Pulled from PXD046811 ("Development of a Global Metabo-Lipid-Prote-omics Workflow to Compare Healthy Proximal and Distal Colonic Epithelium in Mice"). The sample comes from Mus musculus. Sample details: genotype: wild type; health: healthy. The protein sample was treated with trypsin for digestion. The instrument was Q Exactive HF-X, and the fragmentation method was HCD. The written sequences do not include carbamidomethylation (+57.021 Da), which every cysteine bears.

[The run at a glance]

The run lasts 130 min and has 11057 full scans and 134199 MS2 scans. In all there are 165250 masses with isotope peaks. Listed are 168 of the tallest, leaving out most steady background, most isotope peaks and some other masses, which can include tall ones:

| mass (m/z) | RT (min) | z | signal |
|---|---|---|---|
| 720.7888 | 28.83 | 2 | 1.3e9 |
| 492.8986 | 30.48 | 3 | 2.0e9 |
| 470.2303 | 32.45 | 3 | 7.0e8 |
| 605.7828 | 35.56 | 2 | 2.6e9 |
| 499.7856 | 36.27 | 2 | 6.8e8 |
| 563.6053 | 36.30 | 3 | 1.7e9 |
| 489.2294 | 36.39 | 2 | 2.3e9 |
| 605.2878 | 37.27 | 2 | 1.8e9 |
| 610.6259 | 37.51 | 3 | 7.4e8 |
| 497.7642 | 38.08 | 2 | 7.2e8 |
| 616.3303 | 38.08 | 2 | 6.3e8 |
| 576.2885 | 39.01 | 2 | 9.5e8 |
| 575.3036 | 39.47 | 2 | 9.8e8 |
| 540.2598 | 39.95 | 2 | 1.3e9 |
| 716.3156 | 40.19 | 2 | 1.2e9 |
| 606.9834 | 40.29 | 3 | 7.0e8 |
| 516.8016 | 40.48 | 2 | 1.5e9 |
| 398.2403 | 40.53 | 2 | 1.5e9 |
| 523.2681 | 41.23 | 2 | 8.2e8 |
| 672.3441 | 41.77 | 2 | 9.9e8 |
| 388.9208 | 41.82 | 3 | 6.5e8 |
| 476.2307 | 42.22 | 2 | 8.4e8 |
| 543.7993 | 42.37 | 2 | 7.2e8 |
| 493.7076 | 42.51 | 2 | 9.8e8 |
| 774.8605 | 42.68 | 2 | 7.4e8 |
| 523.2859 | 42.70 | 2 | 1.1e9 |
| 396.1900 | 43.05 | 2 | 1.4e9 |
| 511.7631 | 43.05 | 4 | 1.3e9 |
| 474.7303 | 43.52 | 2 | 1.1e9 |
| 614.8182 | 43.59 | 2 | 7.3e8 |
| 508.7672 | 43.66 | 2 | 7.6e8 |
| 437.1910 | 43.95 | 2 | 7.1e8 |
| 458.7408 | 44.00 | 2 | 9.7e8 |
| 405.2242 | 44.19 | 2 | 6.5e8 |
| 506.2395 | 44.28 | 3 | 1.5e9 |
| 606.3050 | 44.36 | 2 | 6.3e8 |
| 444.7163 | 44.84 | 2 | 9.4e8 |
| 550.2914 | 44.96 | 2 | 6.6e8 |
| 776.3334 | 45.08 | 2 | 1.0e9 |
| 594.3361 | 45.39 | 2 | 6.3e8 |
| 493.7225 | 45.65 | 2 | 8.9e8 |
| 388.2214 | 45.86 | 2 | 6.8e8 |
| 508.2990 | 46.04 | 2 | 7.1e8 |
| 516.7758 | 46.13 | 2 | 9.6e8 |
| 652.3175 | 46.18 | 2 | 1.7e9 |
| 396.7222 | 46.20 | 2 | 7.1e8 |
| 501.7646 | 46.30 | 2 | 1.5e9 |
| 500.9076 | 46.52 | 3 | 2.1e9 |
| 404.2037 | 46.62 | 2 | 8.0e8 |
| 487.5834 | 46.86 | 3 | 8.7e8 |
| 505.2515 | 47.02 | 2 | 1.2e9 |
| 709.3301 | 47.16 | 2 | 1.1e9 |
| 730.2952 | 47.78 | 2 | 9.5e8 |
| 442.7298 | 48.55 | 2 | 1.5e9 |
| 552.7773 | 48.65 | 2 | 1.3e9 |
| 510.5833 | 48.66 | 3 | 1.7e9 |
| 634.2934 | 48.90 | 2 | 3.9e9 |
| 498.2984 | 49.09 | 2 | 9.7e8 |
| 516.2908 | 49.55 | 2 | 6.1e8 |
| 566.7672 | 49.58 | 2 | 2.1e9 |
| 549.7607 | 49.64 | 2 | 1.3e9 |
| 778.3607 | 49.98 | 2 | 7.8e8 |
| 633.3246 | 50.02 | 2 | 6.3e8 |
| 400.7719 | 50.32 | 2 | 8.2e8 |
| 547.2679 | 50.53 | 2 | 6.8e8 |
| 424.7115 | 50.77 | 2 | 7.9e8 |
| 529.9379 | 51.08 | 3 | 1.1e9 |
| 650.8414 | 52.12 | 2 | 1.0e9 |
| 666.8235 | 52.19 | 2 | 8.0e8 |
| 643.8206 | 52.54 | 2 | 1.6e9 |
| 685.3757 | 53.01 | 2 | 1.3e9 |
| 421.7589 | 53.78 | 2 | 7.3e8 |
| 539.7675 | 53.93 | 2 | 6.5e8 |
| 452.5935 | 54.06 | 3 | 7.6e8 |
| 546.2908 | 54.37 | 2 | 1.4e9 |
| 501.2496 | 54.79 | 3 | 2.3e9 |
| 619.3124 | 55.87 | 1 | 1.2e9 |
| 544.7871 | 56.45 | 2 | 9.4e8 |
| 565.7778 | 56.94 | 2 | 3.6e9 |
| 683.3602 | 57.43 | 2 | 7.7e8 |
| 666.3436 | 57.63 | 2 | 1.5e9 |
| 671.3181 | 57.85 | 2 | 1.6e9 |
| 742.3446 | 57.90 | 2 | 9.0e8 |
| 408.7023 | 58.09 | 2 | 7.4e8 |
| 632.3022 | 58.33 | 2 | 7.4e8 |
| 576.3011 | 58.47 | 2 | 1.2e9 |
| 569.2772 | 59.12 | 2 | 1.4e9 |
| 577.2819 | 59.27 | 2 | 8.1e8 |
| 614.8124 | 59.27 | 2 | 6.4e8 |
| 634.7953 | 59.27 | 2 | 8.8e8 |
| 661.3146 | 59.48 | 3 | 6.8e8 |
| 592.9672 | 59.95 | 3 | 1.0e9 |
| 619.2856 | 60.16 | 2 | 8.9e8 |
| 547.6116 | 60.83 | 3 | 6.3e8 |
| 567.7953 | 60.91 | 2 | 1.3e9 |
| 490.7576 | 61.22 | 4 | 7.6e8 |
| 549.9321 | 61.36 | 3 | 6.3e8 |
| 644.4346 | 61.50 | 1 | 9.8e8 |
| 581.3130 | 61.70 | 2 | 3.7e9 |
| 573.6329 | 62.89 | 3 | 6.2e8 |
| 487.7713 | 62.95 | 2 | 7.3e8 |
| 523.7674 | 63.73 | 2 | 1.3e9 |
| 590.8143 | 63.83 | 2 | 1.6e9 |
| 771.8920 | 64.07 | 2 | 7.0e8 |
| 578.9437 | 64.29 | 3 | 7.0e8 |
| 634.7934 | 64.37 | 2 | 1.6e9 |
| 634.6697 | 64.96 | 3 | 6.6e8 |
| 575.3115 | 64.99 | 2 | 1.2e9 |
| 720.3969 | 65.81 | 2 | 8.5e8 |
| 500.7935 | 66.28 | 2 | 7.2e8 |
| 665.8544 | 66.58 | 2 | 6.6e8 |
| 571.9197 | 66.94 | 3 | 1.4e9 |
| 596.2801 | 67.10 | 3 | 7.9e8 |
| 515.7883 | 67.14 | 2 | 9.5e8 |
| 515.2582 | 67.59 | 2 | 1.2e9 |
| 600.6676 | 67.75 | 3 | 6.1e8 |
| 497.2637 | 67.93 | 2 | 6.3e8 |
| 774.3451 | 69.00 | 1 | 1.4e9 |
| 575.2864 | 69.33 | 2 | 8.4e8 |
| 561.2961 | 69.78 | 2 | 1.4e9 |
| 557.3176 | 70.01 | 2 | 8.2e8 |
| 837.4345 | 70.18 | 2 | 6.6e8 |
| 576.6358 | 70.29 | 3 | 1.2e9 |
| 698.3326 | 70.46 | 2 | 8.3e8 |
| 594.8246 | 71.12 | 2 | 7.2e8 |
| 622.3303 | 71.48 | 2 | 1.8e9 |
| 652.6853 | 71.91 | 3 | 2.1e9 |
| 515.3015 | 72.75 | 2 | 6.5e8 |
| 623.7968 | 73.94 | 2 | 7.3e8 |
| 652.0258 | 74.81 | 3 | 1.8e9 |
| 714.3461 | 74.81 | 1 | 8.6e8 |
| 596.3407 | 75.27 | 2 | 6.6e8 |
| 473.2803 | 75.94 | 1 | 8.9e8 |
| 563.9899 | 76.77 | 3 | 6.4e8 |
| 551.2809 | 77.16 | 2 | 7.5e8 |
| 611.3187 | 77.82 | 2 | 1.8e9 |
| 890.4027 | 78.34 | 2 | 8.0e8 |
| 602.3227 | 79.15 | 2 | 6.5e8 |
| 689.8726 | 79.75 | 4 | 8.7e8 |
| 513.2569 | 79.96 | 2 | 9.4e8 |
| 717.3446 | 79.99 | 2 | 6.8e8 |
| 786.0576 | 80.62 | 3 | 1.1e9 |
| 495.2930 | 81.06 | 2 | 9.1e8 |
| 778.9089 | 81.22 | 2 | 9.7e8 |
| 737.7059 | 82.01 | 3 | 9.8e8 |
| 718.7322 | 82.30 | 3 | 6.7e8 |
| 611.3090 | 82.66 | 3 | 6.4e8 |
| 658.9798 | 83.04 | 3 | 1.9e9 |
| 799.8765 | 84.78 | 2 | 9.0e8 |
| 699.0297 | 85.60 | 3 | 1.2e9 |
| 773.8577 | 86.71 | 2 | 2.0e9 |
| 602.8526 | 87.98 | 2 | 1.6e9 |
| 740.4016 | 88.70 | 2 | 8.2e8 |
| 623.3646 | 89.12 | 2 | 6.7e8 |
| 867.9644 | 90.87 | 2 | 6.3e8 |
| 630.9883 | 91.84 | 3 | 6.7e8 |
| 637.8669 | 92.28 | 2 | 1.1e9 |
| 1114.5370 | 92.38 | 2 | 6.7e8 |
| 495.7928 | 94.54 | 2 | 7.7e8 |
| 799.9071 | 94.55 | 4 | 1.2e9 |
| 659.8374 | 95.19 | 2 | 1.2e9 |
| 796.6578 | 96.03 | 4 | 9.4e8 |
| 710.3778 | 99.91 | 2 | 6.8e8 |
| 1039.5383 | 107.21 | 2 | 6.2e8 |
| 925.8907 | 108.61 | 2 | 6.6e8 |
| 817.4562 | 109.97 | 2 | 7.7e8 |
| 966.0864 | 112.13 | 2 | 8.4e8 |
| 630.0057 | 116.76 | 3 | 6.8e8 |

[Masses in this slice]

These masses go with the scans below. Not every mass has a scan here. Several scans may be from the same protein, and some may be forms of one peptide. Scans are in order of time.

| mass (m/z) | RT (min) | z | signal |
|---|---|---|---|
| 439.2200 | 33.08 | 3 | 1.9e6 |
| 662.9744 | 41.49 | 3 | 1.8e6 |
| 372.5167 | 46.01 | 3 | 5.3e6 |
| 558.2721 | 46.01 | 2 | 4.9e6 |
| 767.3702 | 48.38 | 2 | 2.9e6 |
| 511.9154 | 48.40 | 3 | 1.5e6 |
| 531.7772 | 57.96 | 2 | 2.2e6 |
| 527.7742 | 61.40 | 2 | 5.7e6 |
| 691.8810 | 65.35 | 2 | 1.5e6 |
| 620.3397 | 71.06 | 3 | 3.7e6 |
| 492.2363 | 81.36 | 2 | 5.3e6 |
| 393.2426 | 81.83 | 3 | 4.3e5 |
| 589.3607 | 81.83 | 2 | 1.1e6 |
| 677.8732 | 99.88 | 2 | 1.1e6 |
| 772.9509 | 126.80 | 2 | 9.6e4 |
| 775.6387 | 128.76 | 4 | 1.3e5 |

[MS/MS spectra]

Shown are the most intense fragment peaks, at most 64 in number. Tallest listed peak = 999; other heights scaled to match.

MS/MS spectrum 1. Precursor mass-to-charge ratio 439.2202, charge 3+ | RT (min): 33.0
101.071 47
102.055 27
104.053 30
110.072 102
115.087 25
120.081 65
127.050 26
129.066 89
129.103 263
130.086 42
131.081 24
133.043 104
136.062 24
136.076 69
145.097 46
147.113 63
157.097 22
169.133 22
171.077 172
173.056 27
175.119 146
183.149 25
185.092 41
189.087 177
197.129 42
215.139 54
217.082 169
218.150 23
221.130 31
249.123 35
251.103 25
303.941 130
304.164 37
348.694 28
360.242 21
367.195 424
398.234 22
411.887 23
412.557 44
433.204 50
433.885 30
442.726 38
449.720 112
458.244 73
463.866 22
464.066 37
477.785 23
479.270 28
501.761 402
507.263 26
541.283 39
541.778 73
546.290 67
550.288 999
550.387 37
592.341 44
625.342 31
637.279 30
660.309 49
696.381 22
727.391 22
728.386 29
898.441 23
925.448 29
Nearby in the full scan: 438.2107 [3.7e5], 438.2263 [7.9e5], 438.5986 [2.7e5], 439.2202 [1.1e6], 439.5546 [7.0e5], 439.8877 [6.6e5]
Assignment: TDPSVRPMQER
Probability correct: 99%
Competing matches: nothing close
From: OCIA domain-containing protein 1 (Ociad1, Q9CRD0)
Matched peaks:
101.071,immonium Q
102.055,immonium E
104.053,immonium M
157.097,int PS-28
175.119,y1
185.092,int PS
189.087,a2
217.082,b2
304.164,y2
367.195,y9^3
442.726,b8^2
458.244,y7^2
501.761,y8^2
541.283,y9-18^2
541.778,y9-17^2
550.288,y9^2
660.309,y5

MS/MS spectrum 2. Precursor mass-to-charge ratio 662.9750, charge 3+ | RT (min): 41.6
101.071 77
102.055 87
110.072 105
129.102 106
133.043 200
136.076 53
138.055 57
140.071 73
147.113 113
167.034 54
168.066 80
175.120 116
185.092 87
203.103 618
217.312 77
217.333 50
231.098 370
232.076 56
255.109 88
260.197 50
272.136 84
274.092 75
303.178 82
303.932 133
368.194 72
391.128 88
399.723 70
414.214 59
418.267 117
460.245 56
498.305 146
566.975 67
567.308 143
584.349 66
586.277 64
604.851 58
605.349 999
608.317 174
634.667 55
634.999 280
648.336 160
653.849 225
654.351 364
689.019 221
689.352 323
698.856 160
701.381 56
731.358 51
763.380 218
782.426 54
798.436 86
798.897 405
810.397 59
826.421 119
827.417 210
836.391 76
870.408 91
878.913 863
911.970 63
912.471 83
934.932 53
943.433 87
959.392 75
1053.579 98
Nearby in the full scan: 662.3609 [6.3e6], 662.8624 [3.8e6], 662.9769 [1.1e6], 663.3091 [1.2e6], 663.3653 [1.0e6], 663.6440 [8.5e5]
Assignment: TECAETPRDEPPADGTLK
Probability correct: 99%
Competing matches: nothing close
From: Serine/threonine-protein phosphatase 5 (Ppp5c, Q60676)
Matched peaks:
102.055,immonium E
129.102,y1-18
133.043,immonium C(cam)
147.113,y1
203.103,a2
231.098,b2
260.197,y2
391.128,b3
399.723,y8^2
418.267,y4
586.277,y16^3
648.336,y12^2
698.856,y13^2
701.381,y7
763.380,y14^2
798.436,y8
798.897,y15^2
878.913,y16^2
943.433,y17^2

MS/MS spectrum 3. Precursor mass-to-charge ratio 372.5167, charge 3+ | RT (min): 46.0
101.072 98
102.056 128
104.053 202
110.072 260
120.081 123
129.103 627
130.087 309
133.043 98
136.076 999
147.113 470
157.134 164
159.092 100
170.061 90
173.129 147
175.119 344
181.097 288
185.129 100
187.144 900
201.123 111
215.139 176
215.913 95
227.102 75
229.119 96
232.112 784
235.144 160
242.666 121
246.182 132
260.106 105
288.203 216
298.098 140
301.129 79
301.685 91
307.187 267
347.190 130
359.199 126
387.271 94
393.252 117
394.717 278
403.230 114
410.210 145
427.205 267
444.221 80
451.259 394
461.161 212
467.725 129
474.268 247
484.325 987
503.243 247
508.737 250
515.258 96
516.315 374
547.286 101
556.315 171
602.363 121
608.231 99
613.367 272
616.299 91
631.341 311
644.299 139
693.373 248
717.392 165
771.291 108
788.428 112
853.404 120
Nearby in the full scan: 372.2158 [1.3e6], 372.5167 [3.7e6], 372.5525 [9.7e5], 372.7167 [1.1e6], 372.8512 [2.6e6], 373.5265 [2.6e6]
Assignment: VYCHYFVK
Probability correct: 99%
Competing matches: nothing close
From: Large ribosomal subunit protein uL22m (Mrpl22, Q8BU88)
Matched peaks:
110.072,immonium H
120.081,immonium F
129.103,y1-18
130.087,y1-17
133.043,immonium C(cam)
136.076,immonium Y
147.113,y1
235.144,a2
246.182,y2
347.190,y5^2
393.252,y3
410.210,int YFV
427.205,y6^2
461.161,int YCH
508.737,y7^2
556.315,y4
608.231,int CHYF
693.373,y5
853.404,y6

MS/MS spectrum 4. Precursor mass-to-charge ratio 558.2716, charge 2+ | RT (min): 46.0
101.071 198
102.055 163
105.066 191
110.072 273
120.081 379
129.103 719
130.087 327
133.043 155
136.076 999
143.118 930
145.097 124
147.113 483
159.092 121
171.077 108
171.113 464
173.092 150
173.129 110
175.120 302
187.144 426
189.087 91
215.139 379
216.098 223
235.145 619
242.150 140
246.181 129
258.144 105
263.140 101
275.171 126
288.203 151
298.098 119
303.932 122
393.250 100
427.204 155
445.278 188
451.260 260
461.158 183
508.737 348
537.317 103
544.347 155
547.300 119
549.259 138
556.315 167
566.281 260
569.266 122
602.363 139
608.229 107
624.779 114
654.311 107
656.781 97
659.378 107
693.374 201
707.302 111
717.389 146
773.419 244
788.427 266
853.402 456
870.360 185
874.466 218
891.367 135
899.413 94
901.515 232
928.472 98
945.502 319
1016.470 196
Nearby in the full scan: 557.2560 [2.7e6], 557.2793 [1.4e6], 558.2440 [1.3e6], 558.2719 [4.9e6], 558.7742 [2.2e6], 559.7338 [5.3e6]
Same neutral mass as scan 3, at another charge and at about the same time. Recurring here: that scan's y1, y2, y3, y4, y5, y6, y6^2 and y7^2.
Assignment: VYCHYFVK
Probability correct: 99%
Competing matches: nothing close
From: Large ribosomal subunit protein uL22m (Mrpl22, Q8BU88)
Matched peaks:
110.072,immonium H
120.081,immonium F
129.103,y1-18
130.087,y1-17
133.043,immonium C(cam)
136.076,immonium Y
147.113,y1
235.145,a2
246.181,y2
263.140,b2
393.250,y3
427.204,y6^2
461.158,int YCH
508.737,y7^2
549.259,p-18^2
556.315,y4
608.229,int CHYF
693.374,y5
853.402,y6
870.360,b6
1016.470,y7
Likely interfering peptide: GIATNDVGIQK (2+, m/z 558.31): b2 171.113, b3 242.150, y2 275.171, y4 445.278, y5 544.347, y6 659.378, y7 773.419, y8 874.466, y9 945.502

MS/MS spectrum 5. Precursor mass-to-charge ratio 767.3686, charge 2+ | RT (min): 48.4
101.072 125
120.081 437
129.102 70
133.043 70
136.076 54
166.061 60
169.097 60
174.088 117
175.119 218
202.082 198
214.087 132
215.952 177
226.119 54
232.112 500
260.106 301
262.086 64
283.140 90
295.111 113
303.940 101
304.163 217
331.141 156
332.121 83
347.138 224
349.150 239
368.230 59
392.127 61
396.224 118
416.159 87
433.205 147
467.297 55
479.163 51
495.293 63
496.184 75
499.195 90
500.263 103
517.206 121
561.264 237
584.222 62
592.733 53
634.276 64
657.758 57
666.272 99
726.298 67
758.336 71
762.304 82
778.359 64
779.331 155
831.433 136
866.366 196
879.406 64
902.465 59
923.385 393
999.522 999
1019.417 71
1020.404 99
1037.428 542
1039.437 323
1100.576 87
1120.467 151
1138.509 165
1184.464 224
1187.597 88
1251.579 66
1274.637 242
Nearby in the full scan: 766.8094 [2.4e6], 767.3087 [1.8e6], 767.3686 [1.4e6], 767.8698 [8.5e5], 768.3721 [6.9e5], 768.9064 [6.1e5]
Assignment: CVSSTPAGSIEAQAR
Probability correct: 99%
Competing matches: nothing close
From: Inactive tyrosine-protein kinase 7 (Ptk7, Q8BKG3)
Matched peaks:
101.072,immonium Q
133.043,a1
175.119,y1
226.119,int PAG
232.112,a2
260.106,b2
347.138,b3
416.159,b4-18
500.263,y10^2
517.206,b5-18
831.433,y8
902.465,y9
999.522,y10
1100.576,y11
1187.597,y12
1274.637,y13

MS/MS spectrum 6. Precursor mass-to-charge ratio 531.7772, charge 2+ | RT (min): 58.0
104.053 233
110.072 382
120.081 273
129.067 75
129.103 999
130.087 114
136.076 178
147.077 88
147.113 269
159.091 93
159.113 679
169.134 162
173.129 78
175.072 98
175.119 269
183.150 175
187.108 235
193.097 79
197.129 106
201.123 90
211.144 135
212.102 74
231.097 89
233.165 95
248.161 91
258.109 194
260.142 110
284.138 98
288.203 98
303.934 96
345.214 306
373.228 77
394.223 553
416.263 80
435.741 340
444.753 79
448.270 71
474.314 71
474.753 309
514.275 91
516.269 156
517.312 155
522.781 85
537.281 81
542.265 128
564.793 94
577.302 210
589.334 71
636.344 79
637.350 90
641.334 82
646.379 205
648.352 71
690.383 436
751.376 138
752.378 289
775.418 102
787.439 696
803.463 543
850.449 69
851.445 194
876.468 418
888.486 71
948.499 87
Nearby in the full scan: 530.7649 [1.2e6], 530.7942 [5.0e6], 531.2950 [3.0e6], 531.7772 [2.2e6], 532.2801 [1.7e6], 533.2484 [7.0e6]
Assignment: SSTPIEMAVK
Probability correct: 99%
Competing matches: nothing close
From: CTP synthase 2 (Ctps2, P70303)
Matched peaks:
104.053,immonium M
129.103,y1-18
130.087,y1-17
147.077,a2
147.113,y1
175.072,b2
258.109,b3-18
394.223,y7^2
435.741,y8-18^2
542.265,int PIEMA
577.302,y5
641.334,int PIEMAV
690.383,y6
787.439,y7
888.486,y8

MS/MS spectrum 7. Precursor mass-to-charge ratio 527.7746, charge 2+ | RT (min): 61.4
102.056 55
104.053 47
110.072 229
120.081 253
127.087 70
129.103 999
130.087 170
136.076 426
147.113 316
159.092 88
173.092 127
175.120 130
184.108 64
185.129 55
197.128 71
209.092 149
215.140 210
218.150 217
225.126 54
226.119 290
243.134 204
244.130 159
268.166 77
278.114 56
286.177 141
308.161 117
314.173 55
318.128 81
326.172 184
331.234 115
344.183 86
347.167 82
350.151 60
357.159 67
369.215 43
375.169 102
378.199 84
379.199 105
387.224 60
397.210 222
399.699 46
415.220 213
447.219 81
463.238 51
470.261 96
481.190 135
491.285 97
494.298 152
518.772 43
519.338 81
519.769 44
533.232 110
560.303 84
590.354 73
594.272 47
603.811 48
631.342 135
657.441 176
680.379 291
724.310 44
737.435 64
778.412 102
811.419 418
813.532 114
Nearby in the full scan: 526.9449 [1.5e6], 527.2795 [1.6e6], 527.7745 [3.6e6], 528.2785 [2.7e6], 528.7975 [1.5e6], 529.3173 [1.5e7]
Assignment: DKMWYLAK
Probability correct: 99%
Competing matches: nothing close
From: Large ribosomal subunit protein uL22m (Mrpl22, Q8BU88)
Matched peaks:
104.053,immonium M
129.103,y1-18
130.087,y1-17
136.076,immonium Y
147.113,y1
159.092,immonium W
218.150,y2
226.119,b2-18
244.130,b2
331.234,y3
357.159,b3-18
375.169,b3
463.238,int WYL
470.261,y7^2
481.190,int MWY
494.298,y4
518.772,p-18^2
594.272,int MWYL
680.379,y5
724.310,b5
811.419,y6

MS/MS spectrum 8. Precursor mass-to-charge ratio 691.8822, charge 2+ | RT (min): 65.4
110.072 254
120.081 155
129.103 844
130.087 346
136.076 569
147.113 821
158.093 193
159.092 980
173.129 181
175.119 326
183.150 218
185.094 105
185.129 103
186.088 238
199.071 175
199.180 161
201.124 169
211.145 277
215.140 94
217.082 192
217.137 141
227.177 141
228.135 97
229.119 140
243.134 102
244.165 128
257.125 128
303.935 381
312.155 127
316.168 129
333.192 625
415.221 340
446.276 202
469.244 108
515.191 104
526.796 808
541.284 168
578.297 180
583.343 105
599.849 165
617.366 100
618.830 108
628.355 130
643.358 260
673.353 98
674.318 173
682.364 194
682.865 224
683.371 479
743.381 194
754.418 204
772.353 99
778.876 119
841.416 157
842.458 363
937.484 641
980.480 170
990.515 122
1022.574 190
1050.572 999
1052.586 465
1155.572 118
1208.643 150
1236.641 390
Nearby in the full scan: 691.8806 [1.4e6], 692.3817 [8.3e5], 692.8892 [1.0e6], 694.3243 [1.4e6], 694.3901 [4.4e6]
Assignment: NAAQRPLGELWK
Probability correct: 99%
Competing matches: nothing close
From: Thymidylate kinase (Dtymk, P97930)
Matched peaks:
129.103,y1-18
130.087,y1-17
147.113,y1
158.093,a2
159.092,immonium W
183.150,int PL-28
186.088,b2
211.145,int PL
215.140,int EL-28
243.134,int EL
257.125,b3
316.168,y2-17
333.192,y2
446.276,y3
469.244,b9^2
541.284,b5
618.830,b11^2
682.865,p-18^2
683.371,p-17^2
937.484,b9
1022.574,a10
1050.572,b10
1236.641,b11

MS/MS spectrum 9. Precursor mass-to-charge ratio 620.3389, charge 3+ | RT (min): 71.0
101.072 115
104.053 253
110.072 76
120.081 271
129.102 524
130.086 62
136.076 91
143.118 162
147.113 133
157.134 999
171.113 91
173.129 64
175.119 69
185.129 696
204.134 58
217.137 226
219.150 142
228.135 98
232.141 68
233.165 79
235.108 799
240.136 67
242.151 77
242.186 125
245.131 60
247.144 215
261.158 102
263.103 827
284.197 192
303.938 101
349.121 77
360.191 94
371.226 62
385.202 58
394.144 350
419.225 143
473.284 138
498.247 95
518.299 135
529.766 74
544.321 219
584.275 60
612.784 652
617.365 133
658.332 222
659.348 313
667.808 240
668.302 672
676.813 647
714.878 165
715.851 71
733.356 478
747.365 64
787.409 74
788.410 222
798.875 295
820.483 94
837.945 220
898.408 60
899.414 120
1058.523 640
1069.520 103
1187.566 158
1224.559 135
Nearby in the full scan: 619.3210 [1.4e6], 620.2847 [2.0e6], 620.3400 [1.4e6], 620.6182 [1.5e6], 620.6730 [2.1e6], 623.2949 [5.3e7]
Assignment: AIVFIKEPSSQDALQGR
Probability correct: 99%
Competing matches: nothing close
From: Inactive tyrosine-protein kinase 7 (Ptk7, Q8BKG3)
Matched peaks:
101.072,immonium Q
120.081,immonium F
157.134,a2
175.119,y1
185.129,b2
232.141,y2
284.197,b3
371.226,int IKE
385.202,y7-18^2
473.284,y4
518.299,int FIKE
529.766,y10^2
544.321,y5
658.332,y12^2
659.348,y6
714.878,y13^2
787.409,y7
788.410,y14^2
837.945,y15^2
1058.523,y10
1187.566,y11

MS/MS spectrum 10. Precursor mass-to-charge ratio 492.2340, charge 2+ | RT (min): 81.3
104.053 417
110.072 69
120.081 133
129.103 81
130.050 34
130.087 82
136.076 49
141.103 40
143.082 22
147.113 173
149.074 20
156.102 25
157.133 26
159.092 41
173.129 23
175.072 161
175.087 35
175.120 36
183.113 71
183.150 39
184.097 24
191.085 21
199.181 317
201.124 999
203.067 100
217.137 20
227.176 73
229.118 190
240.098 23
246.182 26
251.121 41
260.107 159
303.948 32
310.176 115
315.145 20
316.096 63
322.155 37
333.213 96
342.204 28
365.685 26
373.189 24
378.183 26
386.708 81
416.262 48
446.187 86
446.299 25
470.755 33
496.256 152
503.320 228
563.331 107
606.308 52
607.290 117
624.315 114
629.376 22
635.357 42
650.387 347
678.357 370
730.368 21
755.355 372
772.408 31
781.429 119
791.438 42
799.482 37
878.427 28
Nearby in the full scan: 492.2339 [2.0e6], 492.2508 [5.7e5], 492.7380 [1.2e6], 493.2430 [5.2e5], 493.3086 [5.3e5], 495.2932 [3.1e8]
Assignment: DLMQWYK
Probability correct: 90%
Competing matches: nothing close
From: Serine/threonine-protein phosphatase 5 (Ppp5c, Q60676)
Matched peaks:
104.053,immonium M
129.103,y1-18
130.087,y1-17
136.076,immonium Y
147.113,y1
159.092,immonium W
201.124,a2
229.118,b2
260.107,int MQ
310.176,y2
315.145,int QW
373.189,int LMQ
378.183,y5^2
446.187,int MQW
496.256,y3
606.308,y4-18
607.290,y4-17
624.315,y4
755.355,y5
Likely interfering peptide: DSMFGISVK (2+, m/z 492.25): b2 203.067, y2 246.182, y3 333.213, y4 446.299, y5 503.320, y6 650.387, y7 781.429

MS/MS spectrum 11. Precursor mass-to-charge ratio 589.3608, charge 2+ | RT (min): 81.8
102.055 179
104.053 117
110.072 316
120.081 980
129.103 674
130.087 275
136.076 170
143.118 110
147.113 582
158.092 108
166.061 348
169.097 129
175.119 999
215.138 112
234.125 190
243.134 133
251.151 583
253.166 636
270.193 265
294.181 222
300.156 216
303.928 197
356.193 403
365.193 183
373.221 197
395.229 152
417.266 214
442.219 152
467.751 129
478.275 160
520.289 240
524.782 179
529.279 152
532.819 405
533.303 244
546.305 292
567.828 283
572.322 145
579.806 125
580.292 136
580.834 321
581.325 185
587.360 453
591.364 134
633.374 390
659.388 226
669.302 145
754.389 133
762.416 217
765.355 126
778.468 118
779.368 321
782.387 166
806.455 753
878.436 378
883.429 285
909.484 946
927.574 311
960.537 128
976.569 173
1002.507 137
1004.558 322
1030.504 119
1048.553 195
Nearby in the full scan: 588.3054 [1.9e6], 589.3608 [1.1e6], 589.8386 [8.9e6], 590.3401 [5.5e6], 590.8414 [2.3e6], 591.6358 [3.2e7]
Assignment: IHNLIPVMLK
Probability correct: 99%
Competing matches: nothing close
From: Atypical kinase COQ8A, mitochondrial (Coq8a, Q60936)
Matched peaks:
104.053,immonium M
110.072,immonium H
129.103,y1-18
130.087,y1-17
147.113,y1
251.151,b2
294.181,y5^2
365.193,b3
478.275,b4
532.819,y9^2
587.360,y5
591.364,b5
927.574,y8

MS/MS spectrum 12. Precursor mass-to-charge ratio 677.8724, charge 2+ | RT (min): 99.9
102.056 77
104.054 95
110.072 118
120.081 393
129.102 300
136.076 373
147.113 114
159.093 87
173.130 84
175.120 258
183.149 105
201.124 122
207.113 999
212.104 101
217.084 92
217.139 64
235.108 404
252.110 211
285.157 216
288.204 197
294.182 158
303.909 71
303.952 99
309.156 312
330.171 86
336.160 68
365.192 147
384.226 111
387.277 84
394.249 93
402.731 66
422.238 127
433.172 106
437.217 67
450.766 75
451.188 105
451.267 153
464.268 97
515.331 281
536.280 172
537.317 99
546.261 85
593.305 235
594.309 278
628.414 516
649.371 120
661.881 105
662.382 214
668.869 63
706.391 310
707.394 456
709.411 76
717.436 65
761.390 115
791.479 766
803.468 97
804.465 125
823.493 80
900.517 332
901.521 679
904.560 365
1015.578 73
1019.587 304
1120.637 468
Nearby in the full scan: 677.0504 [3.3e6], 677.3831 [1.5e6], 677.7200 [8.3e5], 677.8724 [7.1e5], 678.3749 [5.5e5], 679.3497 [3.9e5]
Assignment: SFTDLYIQVIR
Probability correct: 99%
Competing matches: nothing close
From: Atypical kinase COQ8A, mitochondrial (Coq8a, Q60936)
Matched peaks:
120.081,immonium F
136.076,immonium Y
175.120,y1
207.113,a2
217.084,int TD
235.108,b2
288.204,y2
336.160,b3
387.277,y3
433.172,b4-18
451.188,b4
515.331,y4
546.261,b5-18
628.414,y5
668.869,p-18^2
791.479,y6
904.560,y7
1019.587,y8
1120.637,y9
Likely interfering peptide: NHLVEIPPNLPSSLVELR (3+, m/z 676.38): b2 252.110, b3 365.192, b5 593.305, b6 706.391, y7 803.468, y8 900.517

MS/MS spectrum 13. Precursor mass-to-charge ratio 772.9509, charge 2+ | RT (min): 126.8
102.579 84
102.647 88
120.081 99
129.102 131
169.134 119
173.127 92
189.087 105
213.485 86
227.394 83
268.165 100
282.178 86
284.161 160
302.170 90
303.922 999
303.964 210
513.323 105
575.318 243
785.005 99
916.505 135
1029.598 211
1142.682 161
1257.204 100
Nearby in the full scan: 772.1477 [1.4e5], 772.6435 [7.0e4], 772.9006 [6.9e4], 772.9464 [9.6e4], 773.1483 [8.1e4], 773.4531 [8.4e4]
Assignment: TSLTLLDLIWLEK
Probability correct: 99%
Competing matches: nothing close
From: NADH-ubiquinone oxidoreductase chain 5 (Mtnd5, P03921)
Matched peaks:
129.102,y1-18
189.087,b2
284.161,b3-18
302.170,b3
575.318,y4
916.505,y7
1029.598,y8
1142.682,y9

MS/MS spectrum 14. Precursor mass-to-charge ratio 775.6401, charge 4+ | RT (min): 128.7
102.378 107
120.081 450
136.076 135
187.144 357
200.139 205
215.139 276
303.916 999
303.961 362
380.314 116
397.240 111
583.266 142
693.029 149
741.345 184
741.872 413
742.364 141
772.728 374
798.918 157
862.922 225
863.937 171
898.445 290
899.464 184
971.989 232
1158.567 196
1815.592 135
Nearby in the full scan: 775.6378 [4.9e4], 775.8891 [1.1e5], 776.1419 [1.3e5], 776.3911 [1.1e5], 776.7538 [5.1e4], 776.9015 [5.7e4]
Assignment: ESGDVLLSGADIFAELGEVISGAKPAHCEK
Probability correct: 60%
Competing matches: nothing close
From: Ketimine reductase mu-crystallin (Crym, O54983), if the peptide is right
Matched peaks:
120.081,immonium F
583.266,b6-18
741.345,y6
741.872,y14^2
862.922,y16^2
898.445,y17^2
971.989,y18^2

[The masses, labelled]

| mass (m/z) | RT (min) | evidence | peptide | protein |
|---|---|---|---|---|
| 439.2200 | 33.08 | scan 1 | TDPSVRPMQER | Ociad1 |
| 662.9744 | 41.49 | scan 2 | TECAETPRDEPPADGTLK | Ppp5c |
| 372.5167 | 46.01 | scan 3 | VYCHYFVK | Mrpl22 |
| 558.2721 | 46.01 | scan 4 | VYCHYFVK | Mrpl22 |
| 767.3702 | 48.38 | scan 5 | CVSSTPAGSIEAQAR | Ptk7 |
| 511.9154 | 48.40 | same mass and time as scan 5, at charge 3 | CVSSTPAGSIEAQAR | Ptk7 |
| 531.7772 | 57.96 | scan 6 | SSTPIEMAVK | Ctps2 |
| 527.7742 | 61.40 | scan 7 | DKMWYLAK | Mrpl22 |
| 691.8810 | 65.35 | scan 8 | NAAQRPLGELWK | Dtymk |
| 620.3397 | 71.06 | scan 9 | AIVFIKEPSSQDALQGR | Ptk7 |
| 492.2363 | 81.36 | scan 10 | DLMQWYK | Ppp5c |
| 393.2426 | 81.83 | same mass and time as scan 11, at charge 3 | IHNLIPVMLK | Coq8a |
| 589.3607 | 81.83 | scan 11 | IHNLIPVMLK | Coq8a |
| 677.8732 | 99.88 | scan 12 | SFTDLYIQVIR | Coq8a |
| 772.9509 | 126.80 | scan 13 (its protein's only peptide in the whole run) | TSLTLLDLIWLEK | Mtnd5 (rests on one peptide) |
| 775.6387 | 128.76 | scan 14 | ESGDVLLSGADIFAELGEVISGAKPAHCEK (uncertain) | Crym, if the peptide is right |

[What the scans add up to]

- Scans 2 and 10: 2 peptides of Serine/threonine-protein phosphatase 5 (Ppp5c, Q60676). These scans cover residues 9-26 and 193-199 of its 499 residues.
- Scans 3, 4 and 7: 2 peptides of Large ribosomal subunit protein uL22m (Mrpl22, Q8BU88). These scans cover residues 79-86 and 164-171 of its 206 residues.
- Scans 5 and 9: 2 peptides of Inactive tyrosine-protein kinase 7 (Ptk7, Q8BKG3). These scans cover residues 23-39 and 473-487 of its 1062 residues.
- Scans 11 and 12: 2 peptides of Atypical kinase COQ8A, mitochondrial (Coq8a, Q60936). These scans cover residues 514-524 and 584-593 of its 645 residues.